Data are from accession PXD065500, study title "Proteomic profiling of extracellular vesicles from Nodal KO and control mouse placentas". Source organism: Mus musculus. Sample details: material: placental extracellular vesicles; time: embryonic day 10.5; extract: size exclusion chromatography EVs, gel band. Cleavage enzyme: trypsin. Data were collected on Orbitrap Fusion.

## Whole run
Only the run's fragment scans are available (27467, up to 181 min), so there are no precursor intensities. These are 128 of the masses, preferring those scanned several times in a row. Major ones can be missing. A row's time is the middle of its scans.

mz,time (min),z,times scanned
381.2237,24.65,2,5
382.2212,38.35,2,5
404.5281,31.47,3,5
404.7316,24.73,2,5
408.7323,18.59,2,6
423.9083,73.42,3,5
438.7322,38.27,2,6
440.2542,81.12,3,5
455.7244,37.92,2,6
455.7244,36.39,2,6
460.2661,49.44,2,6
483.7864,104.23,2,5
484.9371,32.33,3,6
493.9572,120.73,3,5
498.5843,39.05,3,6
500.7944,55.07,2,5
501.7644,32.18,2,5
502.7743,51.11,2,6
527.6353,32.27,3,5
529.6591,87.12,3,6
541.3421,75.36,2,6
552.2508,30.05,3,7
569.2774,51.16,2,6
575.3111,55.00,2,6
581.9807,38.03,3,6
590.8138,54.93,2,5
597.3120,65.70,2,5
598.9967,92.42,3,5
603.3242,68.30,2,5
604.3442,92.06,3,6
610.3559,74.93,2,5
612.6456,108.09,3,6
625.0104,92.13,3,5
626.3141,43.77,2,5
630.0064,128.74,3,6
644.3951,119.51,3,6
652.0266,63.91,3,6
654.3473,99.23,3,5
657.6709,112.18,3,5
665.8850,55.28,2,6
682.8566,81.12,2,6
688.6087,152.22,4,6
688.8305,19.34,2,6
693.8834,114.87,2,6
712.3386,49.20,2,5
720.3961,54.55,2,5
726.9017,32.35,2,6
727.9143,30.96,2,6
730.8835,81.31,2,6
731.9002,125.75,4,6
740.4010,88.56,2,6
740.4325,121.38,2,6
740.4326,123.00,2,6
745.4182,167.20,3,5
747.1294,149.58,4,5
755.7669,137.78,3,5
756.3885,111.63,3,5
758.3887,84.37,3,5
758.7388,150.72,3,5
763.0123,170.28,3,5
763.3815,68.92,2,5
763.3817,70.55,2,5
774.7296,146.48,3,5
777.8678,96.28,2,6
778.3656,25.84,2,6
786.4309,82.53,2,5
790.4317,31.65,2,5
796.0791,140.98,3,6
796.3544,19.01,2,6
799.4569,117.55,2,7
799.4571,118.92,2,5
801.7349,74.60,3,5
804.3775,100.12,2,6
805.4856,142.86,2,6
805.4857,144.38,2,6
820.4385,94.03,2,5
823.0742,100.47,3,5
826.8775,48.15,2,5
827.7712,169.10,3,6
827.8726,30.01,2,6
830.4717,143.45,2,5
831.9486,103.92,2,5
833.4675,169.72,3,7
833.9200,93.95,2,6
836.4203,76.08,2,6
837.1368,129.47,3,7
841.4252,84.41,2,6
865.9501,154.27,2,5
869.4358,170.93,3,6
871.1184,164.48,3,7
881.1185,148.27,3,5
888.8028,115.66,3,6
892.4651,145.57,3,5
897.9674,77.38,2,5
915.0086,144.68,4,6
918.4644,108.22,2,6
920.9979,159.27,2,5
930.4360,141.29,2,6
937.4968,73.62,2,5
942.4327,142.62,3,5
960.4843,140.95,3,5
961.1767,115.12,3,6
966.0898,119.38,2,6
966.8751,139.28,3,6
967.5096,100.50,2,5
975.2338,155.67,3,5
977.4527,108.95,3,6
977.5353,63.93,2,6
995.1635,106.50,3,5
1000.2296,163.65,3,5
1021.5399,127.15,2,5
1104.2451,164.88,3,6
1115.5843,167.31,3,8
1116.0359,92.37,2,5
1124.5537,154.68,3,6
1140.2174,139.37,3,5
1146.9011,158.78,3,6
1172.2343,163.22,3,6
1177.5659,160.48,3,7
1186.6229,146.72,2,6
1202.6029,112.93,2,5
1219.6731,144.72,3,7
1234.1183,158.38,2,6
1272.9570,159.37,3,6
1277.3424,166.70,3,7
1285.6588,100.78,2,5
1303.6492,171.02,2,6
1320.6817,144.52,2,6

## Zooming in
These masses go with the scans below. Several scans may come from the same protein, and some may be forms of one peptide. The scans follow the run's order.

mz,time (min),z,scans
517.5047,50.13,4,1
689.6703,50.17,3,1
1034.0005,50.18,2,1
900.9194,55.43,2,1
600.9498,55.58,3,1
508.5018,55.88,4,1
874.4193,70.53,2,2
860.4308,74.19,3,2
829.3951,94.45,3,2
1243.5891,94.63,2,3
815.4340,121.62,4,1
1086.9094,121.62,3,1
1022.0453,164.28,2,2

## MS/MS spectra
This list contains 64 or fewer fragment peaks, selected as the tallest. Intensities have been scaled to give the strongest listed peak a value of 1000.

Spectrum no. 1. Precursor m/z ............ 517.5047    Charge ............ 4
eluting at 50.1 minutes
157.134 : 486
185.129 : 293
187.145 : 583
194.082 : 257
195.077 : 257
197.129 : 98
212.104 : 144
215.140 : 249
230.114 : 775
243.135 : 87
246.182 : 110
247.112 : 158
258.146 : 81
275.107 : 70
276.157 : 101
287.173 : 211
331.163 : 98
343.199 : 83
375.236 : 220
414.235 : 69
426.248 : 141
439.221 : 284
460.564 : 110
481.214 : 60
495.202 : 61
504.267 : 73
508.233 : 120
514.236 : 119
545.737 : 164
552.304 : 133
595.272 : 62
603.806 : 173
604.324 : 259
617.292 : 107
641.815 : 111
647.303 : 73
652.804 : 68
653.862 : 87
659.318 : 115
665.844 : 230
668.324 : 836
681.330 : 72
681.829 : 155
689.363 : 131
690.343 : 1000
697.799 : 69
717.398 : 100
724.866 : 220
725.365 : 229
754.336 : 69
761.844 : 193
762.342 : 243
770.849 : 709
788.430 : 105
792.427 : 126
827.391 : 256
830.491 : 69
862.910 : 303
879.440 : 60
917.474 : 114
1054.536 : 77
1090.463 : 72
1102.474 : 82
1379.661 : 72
Top candidate: TQIAIC[+58.0055]PNNHEVHIYEK
Posterior probability: 90%
Peak labels:
157.134 → internal IA-CO
185.129 → internal IA
212.104 → b2-H2O
230.114 → b2
247.112 → internal IC[+58.0055]-CO
258.146 → y2-H2O
275.107 → internal IC[+58.0055]
276.157 → y2
343.199 → b3
414.235 → b4
439.221 → y3
460.564 → y11^3
495.202 → internal NNHE
514.236 → y12^3
552.304 → y4
641.815 → y10^2
681.829 → y11-NH3^2
689.363 → y5
690.343 → y11^2
761.844 → y12-H2O^2
762.342 → y12-NH3^2
770.849 → y12^2
788.430 → y6
827.391 → y13^2
862.910 → y14^2
917.474 → y7
1054.536 → y8

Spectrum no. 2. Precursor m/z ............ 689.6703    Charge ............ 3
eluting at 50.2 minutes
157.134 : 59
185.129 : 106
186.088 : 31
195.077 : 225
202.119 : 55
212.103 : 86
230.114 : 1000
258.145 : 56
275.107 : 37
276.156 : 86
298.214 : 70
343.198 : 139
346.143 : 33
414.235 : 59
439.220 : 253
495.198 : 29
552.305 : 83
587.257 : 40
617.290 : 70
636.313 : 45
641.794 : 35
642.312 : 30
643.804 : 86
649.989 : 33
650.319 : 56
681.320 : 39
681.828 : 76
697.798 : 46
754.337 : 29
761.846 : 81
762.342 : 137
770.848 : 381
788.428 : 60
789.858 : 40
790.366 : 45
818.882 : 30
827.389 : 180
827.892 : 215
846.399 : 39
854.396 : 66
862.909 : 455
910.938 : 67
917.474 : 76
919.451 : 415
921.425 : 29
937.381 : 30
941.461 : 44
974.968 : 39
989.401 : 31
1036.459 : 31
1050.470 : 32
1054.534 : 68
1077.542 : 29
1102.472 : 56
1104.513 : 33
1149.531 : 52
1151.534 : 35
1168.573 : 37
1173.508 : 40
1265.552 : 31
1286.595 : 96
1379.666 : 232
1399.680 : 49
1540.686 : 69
Same neutral mass as scan 1, in a different charge state and at about the same time. Recurring here: scan 1's y3, y4, y6, y7, y8, y12^2, y13^2 and y14^2.
Top candidate: TQIAIC[+58.0055]PNNHEVHIYEK
Posterior probability: 90%
Peak labels:
157.134 → internal IA-CO
185.129 → internal IA
202.119 → a2
212.103 → b2-H2O
230.114 → b2
258.145 → y2-H2O
275.107 → internal IC[+58.0055]
276.156 → y2
298.214 → internal IAI
343.198 → b3
346.143 → internal AIC[+58.0055]
414.235 → b4
439.220 → y3
495.198 → internal NNHE
552.305 → y4
681.828 → y11-NH3^2
761.846 → y12-H2O^2
762.342 → y12-H2O^2 M+1
770.848 → y12^2
788.428 → y6
818.882 → y13-NH3^2
827.389 → y13^2
827.892 → y13^2 M+1
854.396 → y14-NH3^2
862.909 → y14^2
910.938 → y15-NH3^2
917.474 → y7
919.451 → y15^2
974.968 → y16-NH3^2
1054.534 → y8
1168.573 → y9
1379.666 → y11
1540.686 → y12

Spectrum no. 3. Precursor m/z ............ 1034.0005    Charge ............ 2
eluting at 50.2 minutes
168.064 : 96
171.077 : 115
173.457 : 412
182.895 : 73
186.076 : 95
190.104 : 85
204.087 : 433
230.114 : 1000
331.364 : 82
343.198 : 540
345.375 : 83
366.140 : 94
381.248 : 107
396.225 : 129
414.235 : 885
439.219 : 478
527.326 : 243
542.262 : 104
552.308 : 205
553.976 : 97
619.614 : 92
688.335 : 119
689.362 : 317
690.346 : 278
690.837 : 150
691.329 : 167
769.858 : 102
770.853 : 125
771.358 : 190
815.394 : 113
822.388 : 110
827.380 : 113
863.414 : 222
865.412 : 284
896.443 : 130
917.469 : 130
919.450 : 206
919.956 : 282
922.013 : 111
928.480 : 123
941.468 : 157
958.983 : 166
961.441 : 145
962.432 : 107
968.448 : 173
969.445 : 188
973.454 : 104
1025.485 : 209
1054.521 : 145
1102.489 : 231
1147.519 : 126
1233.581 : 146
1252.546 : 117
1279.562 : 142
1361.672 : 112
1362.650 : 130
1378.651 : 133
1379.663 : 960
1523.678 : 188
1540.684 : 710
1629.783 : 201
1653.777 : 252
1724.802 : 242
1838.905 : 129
Same neutral mass as scan 2, in a different charge state and at about the same time. Shared peaks include scan 2's y4, y7, y8, y11, y12, y12^2, y13^2 and y15^2.
Top candidate: TQIAIC[+58.0055]PNNHEVHIYEK
Posterior probability: 90%
Peak labels:
230.114 → b2
343.198 → b3
396.225 → b4-H2O
414.235 → b4
439.219 → y3
527.326 → b5
552.308 → y4
688.335 → b6
689.362 → y5
690.346 → y11^2
690.837 → y11^2 M+1
691.329 → y11^2 M+2
770.853 → y12^2
771.358 → y12^2 M+1
827.380 → y13^2
896.443 → b15^2
917.469 → y7
919.450 → y15^2
919.956 → y15^2 M+1
1025.485 → prec-NH3^2
1054.521 → y8
1279.562 → b11
1361.672 → y11-H2O
1362.650 → y11-NH3
1378.651 → b12
1379.663 → y11
1523.678 → y12-NH3
1540.684 → y12
1653.777 → y13
1724.802 → y14

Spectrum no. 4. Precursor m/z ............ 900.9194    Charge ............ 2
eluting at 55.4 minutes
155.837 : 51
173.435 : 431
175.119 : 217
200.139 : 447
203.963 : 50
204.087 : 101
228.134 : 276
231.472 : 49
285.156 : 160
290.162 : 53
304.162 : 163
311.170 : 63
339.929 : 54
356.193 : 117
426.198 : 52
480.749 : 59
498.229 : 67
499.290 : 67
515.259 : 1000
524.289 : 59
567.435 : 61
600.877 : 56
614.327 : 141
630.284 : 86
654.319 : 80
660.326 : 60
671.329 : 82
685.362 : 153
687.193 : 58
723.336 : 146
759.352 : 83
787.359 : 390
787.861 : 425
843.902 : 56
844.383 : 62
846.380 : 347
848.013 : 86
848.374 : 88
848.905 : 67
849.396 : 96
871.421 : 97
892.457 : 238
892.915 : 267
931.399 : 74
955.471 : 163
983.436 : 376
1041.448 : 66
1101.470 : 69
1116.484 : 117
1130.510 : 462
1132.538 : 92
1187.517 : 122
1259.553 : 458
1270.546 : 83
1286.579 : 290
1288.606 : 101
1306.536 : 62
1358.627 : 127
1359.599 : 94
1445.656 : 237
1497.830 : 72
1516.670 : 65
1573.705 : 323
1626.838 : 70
Top candidate: NIGASVEFHC[+58.0055]AVPNER
Posterior probability: 90%
Peak labels:
175.119 → y1
200.139 → a2
228.134 → b2
285.156 → b3
304.162 → y2
311.170 → internal VPN
356.193 → b4
426.198 → b5-NH3
498.229 → y4-NH3
515.259 → y4
524.289 → b6-H2O
614.327 → y5
630.284 → y10^2
654.319 → b7-NH3
671.329 → b7
685.362 → y6
723.336 → y12^2
787.359 → y14^2
787.861 → y14^2 M+1
843.902 → y15^2
846.380 → y7
955.471 → b9
983.436 → y8
1116.484 → b10
1130.510 → y9
1187.517 → b11
1259.553 → y10
1286.579 → b12
1358.627 → y11
1445.656 → y12
1516.670 → y13
1573.705 → y14

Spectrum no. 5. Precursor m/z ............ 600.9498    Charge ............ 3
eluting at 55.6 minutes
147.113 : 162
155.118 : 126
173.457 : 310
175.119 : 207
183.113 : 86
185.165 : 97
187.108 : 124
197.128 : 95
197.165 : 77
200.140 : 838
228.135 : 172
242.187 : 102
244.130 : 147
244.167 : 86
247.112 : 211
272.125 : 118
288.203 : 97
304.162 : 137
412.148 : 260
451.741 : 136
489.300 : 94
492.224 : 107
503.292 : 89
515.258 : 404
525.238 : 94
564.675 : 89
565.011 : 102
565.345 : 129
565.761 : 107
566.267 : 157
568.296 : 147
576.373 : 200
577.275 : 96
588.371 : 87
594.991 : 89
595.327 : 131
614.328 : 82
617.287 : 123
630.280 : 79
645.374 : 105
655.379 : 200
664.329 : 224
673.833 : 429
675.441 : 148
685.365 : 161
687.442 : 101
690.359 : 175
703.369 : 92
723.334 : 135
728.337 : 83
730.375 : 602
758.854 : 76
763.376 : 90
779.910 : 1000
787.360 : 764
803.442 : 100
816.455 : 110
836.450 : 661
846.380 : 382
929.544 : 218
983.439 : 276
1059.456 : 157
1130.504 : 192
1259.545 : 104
Same neutral mass as scan 4, at another charge and at about the same time. Recurring here: scan 4's y6, y7, y8, y9, y10, y10^2, y12^2 and y14^2.
Top candidate: NIGASVEFHC[+58.0055]AVPNER
Posterior probability: 90%
Peak labels:
175.119 → y1
200.140 → a2
228.135 → b2
304.162 → y2
492.224 → y8^2
515.258 → y4
525.238 → y14^3
565.761 → y9^2
614.328 → y5
630.280 → y10^2
685.365 → y6
723.334 → y12^2
758.854 → y13^2
787.360 → y14^2
846.380 → y7
983.439 → y8
1130.504 → y9
1259.545 → y10

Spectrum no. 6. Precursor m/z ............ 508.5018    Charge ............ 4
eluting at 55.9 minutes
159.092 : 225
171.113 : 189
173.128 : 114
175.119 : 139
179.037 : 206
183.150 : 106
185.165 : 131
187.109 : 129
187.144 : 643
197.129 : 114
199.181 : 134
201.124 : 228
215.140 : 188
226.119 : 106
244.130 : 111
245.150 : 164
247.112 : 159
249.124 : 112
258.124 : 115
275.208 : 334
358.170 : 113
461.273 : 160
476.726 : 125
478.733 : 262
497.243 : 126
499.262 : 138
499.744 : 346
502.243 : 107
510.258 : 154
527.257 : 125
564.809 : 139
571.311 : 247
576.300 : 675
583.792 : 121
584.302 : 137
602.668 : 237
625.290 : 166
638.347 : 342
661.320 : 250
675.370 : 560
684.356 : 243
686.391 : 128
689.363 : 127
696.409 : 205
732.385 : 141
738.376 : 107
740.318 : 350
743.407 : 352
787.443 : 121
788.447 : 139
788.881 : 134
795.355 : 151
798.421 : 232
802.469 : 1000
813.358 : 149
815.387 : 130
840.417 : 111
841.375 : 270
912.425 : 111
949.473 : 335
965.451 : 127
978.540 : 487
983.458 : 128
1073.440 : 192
Top candidate: VAWVSHDSTVC[+58.0055]LVDADKK
Posterior probability: 90%
Peak labels:
159.092 → imm W
171.113 → b2
187.109 → y3-NH3^2
275.208 → y2
461.273 → y4
576.300 → y5
675.370 → y6
788.447 → y7
949.473 → y8
965.451 → b9-H2O
983.458 → b9
Further peaks fit a co-eluting peptide: KDVVELTDDTFDK, 3+, precursor 508.92. Ions: b2 244.130, y4 510.258, b5 571.311, y5 625.290, y6 740.318

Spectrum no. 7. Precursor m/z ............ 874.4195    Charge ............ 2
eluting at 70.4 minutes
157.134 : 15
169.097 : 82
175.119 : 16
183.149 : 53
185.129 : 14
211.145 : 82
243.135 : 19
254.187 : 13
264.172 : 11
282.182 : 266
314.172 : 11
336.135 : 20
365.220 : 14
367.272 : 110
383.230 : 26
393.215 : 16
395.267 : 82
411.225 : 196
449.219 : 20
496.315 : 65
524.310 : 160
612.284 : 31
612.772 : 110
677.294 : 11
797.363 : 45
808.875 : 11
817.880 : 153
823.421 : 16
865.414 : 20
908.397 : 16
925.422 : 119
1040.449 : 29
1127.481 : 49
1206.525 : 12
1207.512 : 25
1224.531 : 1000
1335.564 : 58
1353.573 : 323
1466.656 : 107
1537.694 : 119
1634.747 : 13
Top candidate: LPAIEPSDQGQYLC[+58.0055]R
Posterior probability: 90%
Peak labels:
157.134 → internal AI-CO
169.097 → internal PA
175.119 → y1
183.149 → a2
185.129 → internal AI
211.145 → b2
243.135 → internal IE
254.187 → a3
264.172 → b3-H2O
282.182 → b3
314.172 → internal AIE
336.135 → y2
367.272 → a4
395.267 → b4
411.225 → internal PAIE
449.219 → y3
496.315 → a5
524.310 → b5
612.284 → y4
612.772 → y10^2
677.294 → y11^2
797.363 → y6
808.875 → y14-H2O^2
817.880 → y14^2
823.421 → b8
865.414 → prec-H2O^2
908.397 → y7-NH3
925.422 → y7
1040.449 → y8
1127.481 → y9
1206.525 → y10-H2O
1207.512 → y10-NH3
1224.531 → y10
1335.564 → y11-H2O
1353.573 → y11
1466.656 → y12
1537.694 → y13
1634.747 → y14

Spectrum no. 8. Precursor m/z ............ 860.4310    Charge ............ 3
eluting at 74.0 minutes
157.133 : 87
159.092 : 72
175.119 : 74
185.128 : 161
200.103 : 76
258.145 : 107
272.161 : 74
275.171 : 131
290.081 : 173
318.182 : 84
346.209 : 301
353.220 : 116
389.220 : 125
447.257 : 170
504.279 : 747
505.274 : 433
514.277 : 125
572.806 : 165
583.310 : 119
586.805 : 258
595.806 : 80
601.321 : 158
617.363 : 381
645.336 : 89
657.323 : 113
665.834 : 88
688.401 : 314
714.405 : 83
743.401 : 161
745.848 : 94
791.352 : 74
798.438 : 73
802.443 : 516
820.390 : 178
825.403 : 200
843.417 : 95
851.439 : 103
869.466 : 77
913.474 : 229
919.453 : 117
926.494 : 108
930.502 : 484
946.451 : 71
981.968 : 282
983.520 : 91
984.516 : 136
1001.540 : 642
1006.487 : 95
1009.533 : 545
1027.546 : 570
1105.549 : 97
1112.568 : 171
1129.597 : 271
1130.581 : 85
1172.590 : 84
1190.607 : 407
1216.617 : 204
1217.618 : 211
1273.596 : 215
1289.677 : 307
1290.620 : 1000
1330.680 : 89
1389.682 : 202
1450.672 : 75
Top candidate: IASVKPSDAGTYVC[+58.0055]QAQNALGTAQK
Posterior probability: 90%
Peak labels:
157.133 → a2
185.128 → b2
200.103 → internal QA
258.145 → y2-NH3
272.161 → b3
275.171 → y2
290.081 → internal C[+58.0055]Q
346.209 → y3
353.220 → b4-H2O
447.257 → y4
504.279 → y5
505.274 → b11-H2O^2
514.277 → b11^2
586.805 → b12-H2O^2
595.806 → b12^2
617.363 → y6
645.336 → b13^2
688.401 → y7
798.438 → b8
802.443 → y8
825.403 → b16^2
869.466 → b9
913.474 → y9-NH3
926.494 → b10
930.502 → y9
946.451 → b18^2
981.968 → b19^2
983.520 → y10-H2O
984.516 → y10-NH3
1001.540 → y10
1009.533 → b11-H2O
1027.546 → b11
1112.568 → y11-NH3
1129.597 → y11
1172.590 → b12-H2O
1190.607 → b12
1273.596 → y12-NH3
1289.677 → b13
1290.620 → y12
1389.682 → y13

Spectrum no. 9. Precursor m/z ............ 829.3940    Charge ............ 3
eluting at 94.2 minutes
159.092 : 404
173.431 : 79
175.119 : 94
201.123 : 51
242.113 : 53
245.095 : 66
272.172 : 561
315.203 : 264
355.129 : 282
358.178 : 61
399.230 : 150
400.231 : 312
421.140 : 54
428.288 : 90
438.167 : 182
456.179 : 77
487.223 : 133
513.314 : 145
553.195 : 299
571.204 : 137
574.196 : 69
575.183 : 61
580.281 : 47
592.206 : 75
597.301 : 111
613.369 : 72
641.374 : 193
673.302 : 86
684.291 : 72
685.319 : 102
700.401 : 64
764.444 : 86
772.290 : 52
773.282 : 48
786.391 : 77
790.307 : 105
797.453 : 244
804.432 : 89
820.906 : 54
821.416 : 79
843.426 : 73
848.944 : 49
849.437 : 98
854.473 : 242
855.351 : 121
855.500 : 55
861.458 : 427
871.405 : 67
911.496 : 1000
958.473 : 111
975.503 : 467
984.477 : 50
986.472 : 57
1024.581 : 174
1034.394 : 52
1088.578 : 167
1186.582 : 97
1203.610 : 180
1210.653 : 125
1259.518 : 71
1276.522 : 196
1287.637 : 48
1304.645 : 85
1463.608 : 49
Top candidate: C[+58.0055]SATGNPTPM[+15.9949]LEWIGGPSGQLPAK
Posterior probability: 90%
Peak labels:
159.092 → imm W
201.123 → y2-NH3
242.113 → internal GPS
245.095 → internal PM[+15.9949]
315.203 → y3
358.178 → internal PM[+15.9949]L
399.230 → y8^2
421.140 → b4
428.288 → y4
487.223 → internal PM[+15.9949]LE
574.196 → b6-H2O
575.183 → b6-NH3
592.206 → b6
613.369 → y6
673.302 → internal PM[+15.9949]LEW
685.319 → internal PTPM[+15.9949]LE
700.401 → y7
772.290 → b8-H2O
773.282 → b8-NH3
786.391 → internal PM[+15.9949]LEWI
790.307 → b8
797.453 → y8
848.944 → y16^2
849.437 → y16^2 M+1
854.473 → y9
911.496 → y10
1024.581 → y11
1034.394 → b10
1210.653 → y12
1276.522 → b12

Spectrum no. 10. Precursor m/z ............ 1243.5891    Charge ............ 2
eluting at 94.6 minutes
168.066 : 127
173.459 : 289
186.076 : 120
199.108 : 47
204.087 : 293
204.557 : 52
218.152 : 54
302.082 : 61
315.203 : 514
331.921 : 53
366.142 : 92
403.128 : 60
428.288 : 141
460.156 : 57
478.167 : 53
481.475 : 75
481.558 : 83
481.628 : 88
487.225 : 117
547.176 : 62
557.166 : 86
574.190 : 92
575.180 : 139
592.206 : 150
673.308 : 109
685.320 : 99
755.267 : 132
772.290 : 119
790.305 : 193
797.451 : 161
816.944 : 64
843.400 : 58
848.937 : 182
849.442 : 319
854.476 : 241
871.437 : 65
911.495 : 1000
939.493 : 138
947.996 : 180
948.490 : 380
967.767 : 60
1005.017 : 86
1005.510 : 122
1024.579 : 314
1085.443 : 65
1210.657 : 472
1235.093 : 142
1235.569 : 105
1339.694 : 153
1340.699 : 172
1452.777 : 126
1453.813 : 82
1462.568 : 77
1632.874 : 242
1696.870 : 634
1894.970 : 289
Same neutral mass as scan 9, in a different charge state and at about the same time. Recurring here: scan 9's y3, y4, y8, y9, y10, y11, y12 and y16^2.
Top candidate: C[+58.0055]SATGNPTPM[+15.9949]LEWIGGPSGQLPAK
Posterior probability: 90%
Peak labels:
199.108 → internal PT
218.152 → y2
302.082 → b3-H2O
315.203 → y3
403.128 → b4-H2O
428.288 → y4
460.156 → b5-H2O
478.167 → b5
487.225 → internal PM[+15.9949]LE
574.190 → b6-H2O
575.180 → b6-NH3
592.206 → b6
673.308 → internal PM[+15.9949]LEW
685.320 → internal PTPM[+15.9949]LE
772.290 → b8-H2O
790.305 → b8
797.451 → y8
816.944 → y16-CH4SO^2
848.937 → y16^2
849.442 → y16^2 M+1
854.476 → y9
911.495 → y10
939.493 → y18-NH3^2
947.996 → y18^2
948.490 → y18^2 M+1
1005.017 → y19^2
1005.510 → y19^2 M+1
1024.579 → y11
1210.657 → y12
1235.093 → prec-NH3^2
1339.694 → y13
1340.699 → y13 M+1
1452.777 → y14
1632.874 → y16-CH4SO
1696.870 → y16
1894.970 → y18

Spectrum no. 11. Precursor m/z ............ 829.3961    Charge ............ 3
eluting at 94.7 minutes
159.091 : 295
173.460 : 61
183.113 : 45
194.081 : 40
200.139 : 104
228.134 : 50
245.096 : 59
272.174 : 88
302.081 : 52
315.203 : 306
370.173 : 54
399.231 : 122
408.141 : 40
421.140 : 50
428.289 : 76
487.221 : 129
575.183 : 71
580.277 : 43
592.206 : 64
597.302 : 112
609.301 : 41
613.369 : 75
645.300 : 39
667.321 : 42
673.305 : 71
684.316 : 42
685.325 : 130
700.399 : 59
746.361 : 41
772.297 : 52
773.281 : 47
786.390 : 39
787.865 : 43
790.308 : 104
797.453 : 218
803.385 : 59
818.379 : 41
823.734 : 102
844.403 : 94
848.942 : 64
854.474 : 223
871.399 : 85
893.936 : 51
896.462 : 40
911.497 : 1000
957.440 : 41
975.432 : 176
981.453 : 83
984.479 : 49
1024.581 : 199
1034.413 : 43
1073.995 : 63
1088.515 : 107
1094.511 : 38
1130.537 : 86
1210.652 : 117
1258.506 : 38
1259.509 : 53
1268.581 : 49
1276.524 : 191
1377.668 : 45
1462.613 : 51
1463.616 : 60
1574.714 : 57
Same neutral mass as scan 10, in a different charge state and at about the same time. Recurring here: that scan's y3, y4, y8, y9, y10, y11, y12 and y16^2.
Top candidate: C[+58.0055]SATGNPTPM[+15.9949]LEWIGGPSGQLPAK
Posterior probability: 90%
Peak labels:
159.091 → imm W
200.139 → y2-H2O
228.134 → internal IGG
245.096 → internal PM[+15.9949]
302.081 → b3-H2O
315.203 → y3
370.173 → internal TGNP
399.231 → y8^2
421.140 → b4
428.289 → y4
487.221 → internal PM[+15.9949]LE
575.183 → b6-NH3
592.206 → b6
613.369 → y6
673.305 → internal PM[+15.9949]LEW
685.325 → internal PTPM[+15.9949]LE
700.399 → y7
772.297 → b8-H2O
773.281 → b8-NH3
786.390 → internal PM[+15.9949]LEWI
790.308 → b8
797.453 → y8
848.942 → y16^2
854.474 → y9
911.497 → y10
1024.581 → y11
1210.652 → y12
1258.506 → b12-H2O
1259.509 → b12-H2O M+1
1276.524 → b12
1462.613 → b13
1463.616 → b13 M+1

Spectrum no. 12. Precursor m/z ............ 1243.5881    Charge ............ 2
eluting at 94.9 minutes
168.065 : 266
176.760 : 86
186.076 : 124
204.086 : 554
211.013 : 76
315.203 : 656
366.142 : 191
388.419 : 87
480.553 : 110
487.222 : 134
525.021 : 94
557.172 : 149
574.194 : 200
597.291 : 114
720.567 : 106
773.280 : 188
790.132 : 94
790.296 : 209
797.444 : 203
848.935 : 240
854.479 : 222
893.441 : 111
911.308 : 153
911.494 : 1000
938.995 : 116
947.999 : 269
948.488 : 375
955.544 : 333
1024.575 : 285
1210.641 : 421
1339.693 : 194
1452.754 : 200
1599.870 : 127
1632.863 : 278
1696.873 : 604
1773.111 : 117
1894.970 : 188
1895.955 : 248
Same neutral mass as scan 9, at another charge. Shared peaks include that scan's b8, y3, y8, y9, y10, y11, y12 and y16^2.
Top candidate: C[+58.0055]SATGNPTPM[+15.9949]LEWIGGPSGQLPAK
Posterior probability: 90%
Peak labels:
315.203 → y3
487.222 → internal PM[+15.9949]LE
574.194 → b6-H2O
773.280 → b8-NH3
790.296 → b8
797.444 → y8
848.935 → y16^2
854.479 → y9
911.494 → y10
938.995 → y18-H2O^2
947.999 → y18^2
948.488 → y18^2 M+1
1024.575 → y11
1210.641 → y12
1339.693 → y13
1452.754 → y14
1632.863 → y16-CH4SO
1696.873 → y16
1894.970 → y18
1895.955 → y18 M+1

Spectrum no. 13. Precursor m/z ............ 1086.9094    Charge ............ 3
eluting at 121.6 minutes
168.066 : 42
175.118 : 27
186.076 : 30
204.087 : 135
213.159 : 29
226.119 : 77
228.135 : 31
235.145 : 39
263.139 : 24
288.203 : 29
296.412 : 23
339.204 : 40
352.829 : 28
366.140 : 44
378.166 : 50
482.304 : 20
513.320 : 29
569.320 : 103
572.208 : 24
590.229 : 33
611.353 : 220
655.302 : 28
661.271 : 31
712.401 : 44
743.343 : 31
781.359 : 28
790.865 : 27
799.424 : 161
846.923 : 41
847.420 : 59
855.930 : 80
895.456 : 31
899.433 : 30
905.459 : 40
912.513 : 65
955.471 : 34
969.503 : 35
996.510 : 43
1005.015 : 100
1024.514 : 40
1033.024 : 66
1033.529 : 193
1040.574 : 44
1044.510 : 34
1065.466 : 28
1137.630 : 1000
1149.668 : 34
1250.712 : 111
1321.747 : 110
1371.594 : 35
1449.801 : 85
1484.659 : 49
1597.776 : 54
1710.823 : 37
Top candidate: C[+58.0055]AATNAAGTTQSHVLLLVQALPQISTPPEIR
Posterior probability: 90%
Peak labels:
175.118 → y1
213.159 → internal VL
226.119 → internal PQ
228.135 → internal VQ
288.203 → y2
339.204 → internal LPQ
569.320 → y10^2
572.208 → b6-H2O
590.229 → b6
611.353 → y5
661.271 → b7
712.401 → y6
790.865 → b16-NH3^2
799.424 → y7
846.923 → b17-H2O^2
847.420 → b17-NH3^2
855.930 → b17^2
905.459 → b18^2
912.513 → y8
969.503 → b19^2
996.510 → b20-NH3^2
1005.015 → b20^2
1040.574 → y9
1137.630 → y10
1250.712 → y11
1321.747 → y12
1371.594 → b14
1449.801 → y13
1484.659 → b15
1597.776 → b16
1710.823 → b17

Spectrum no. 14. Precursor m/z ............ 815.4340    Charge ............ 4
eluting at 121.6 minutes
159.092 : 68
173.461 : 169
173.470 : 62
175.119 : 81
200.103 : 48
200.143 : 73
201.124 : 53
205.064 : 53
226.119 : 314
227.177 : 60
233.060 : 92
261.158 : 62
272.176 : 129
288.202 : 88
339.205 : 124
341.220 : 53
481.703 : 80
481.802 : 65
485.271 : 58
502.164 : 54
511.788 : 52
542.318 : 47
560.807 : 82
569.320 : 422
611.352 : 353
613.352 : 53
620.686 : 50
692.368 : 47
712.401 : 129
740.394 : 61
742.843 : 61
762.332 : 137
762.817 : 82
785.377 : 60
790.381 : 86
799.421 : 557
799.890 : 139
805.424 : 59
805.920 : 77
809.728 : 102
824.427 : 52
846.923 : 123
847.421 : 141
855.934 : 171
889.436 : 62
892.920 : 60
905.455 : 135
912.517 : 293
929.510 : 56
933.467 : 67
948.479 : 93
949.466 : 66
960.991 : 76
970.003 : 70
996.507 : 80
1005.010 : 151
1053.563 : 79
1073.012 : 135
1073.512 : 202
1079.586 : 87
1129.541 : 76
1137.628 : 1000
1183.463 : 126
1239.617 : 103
The same neutral mass as scan 13, in a different charge state and at about the same time. Shared peaks include scan 13's b20^2, y1, y2, y5, y6, y8, y10 and y10^2.
Top candidate: C[+58.0055]AATNAAGTTQSHVLLLVQALPQISTPPEIR
Posterior probability: 90%
Peak labels:
175.119 → y1
200.103 → internal QA
201.124 → internal IS
205.064 → a2
226.119 → internal PQ
227.177 → internal LL
233.060 → b2
288.202 → y2
339.205 → internal LPQ
341.220 → internal LVQ
502.164 → b5-NH3
511.788 → y9-H2O^2
560.807 → y10-NH3^2
569.320 → y10^2
611.352 → y5
712.401 → y6
742.843 → b15^2
790.381 → b16-H2O^2
846.923 → b17-H2O^2
847.421 → b17-NH3^2
855.934 → b17^2
905.455 → b18^2
912.517 → y8
996.507 → b20-NH3^2
1005.010 → b20^2
1137.628 → y10

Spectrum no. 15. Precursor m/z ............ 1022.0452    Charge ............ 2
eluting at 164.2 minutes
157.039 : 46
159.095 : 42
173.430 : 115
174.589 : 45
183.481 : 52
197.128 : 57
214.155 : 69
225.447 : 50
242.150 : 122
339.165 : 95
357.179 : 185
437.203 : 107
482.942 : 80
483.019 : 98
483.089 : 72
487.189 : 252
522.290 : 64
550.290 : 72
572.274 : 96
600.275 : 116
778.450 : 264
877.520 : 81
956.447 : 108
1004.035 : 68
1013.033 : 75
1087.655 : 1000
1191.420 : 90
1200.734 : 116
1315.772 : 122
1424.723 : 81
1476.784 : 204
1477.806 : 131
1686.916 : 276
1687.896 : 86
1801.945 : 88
Top candidate: QLDPLC[+58.0055]DIPLVGFINSLK
Posterior probability: 90%
Peak labels:
214.155 → a2
242.150 → b2
339.165 → b3-H2O
357.179 → b3
437.203 → b4-NH3
487.189 → internal DPLC[+58.0055]
550.290 → b5-NH3
600.275 → internal PLC[+58.0055]DI
778.450 → y7
877.520 → y8
956.447 → b8
1013.033 → prec-H2O^2
1087.655 → y10
1200.734 → y11
1315.772 → y12
1476.784 → y13
1477.806 → y13 M+1
1686.916 → y15
1687.896 → y15 M+1
1801.945 → y16

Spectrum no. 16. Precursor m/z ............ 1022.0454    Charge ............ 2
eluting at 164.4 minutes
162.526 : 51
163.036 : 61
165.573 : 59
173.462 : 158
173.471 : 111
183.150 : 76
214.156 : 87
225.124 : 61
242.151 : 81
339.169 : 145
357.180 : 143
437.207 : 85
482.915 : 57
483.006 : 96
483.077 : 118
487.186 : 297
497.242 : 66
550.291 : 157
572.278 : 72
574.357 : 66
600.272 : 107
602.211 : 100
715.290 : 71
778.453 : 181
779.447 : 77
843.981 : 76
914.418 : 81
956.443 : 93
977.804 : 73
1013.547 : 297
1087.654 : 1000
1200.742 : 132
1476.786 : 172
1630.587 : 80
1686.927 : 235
Same precursor as scan 15 and at about the same time. Recurring here: that scan's b2, b3, b8, y7, y10, y11, y13 and y15.
Top candidate: QLDPLC[+58.0055]DIPLVGFINSLK
Posterior probability: 90%
Peak labels:
214.156 → a2
225.124 → b2-NH3
242.151 → b2
339.169 → b3-H2O
357.180 → b3
437.207 → b4-NH3
487.186 → internal DPLC[+58.0055]
550.291 → b5-NH3
574.357 → y5
600.272 → internal PLC[+58.0055]DI
778.453 → y7
779.447 → y7 M+1
956.443 → b8
1013.547 → prec-NH3^2
1087.654 → y10
1200.742 → y11
1476.786 → y13
1686.927 → y15

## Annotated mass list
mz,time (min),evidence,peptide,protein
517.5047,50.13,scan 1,TQIAIC[+58.0055]PNNHEVHIYEK,Arpc1b
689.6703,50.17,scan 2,TQIAIC[+58.0055]PNNHEVHIYEK,Arpc1b
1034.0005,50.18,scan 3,TQIAIC[+58.0055]PNNHEVHIYEK,Arpc1b
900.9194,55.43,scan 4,NIGASVEFHC[+58.0055]AVPNER,Hspg2
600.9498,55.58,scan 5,NIGASVEFHC[+58.0055]AVPNER,Hspg2
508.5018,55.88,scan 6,VAWVSHDSTVC[+58.0055]LVDADKK,Arpc1b
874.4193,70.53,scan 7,LPAIEPSDQGQYLC[+58.0055]R,Hspg2
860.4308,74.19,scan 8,IASVKPSDAGTYVC[+58.0055]QAQNALGTAQK,Hspg2
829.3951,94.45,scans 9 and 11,C[+58.0055]SATGNPTPM[+15.9949]LEWIGGPSGQLPAK,Hspg2
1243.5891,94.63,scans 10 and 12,C[+58.0055]SATGNPTPM[+15.9949]LEWIGGPSGQLPAK,Hspg2
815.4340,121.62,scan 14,C[+58.0055]AATNAAGTTQSHVLLLVQALPQISTPPEIR,Hspg2
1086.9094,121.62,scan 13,C[+58.0055]AATNAAGTTQSHVLLLVQALPQISTPPEIR,Hspg2
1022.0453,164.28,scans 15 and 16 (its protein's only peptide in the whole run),QLDPLC[+58.0055]DIPLVGFINSLK,Rrp9 (rests on one peptide)

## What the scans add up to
- Scans 1, 2, 3 and 6: 2 peptides of Actin-related protein 2/3 complex subunit 1B (Arpc1b, Q9WV32). These scans cover residues 21-37 and 217-234 of its 372 residues.
- Scans 4, 5, 7, 8, 9, 10, 11, 12, 13 and 14: 5 peptides of Basement membrane-specific heparan sulfate proteoglycan core protein (Hspg2, Q05793). These scans cover residues 1886-1909, 1919-1933, 2493-2517, 2733-2748 and 2876-2906 of its 3707 residues.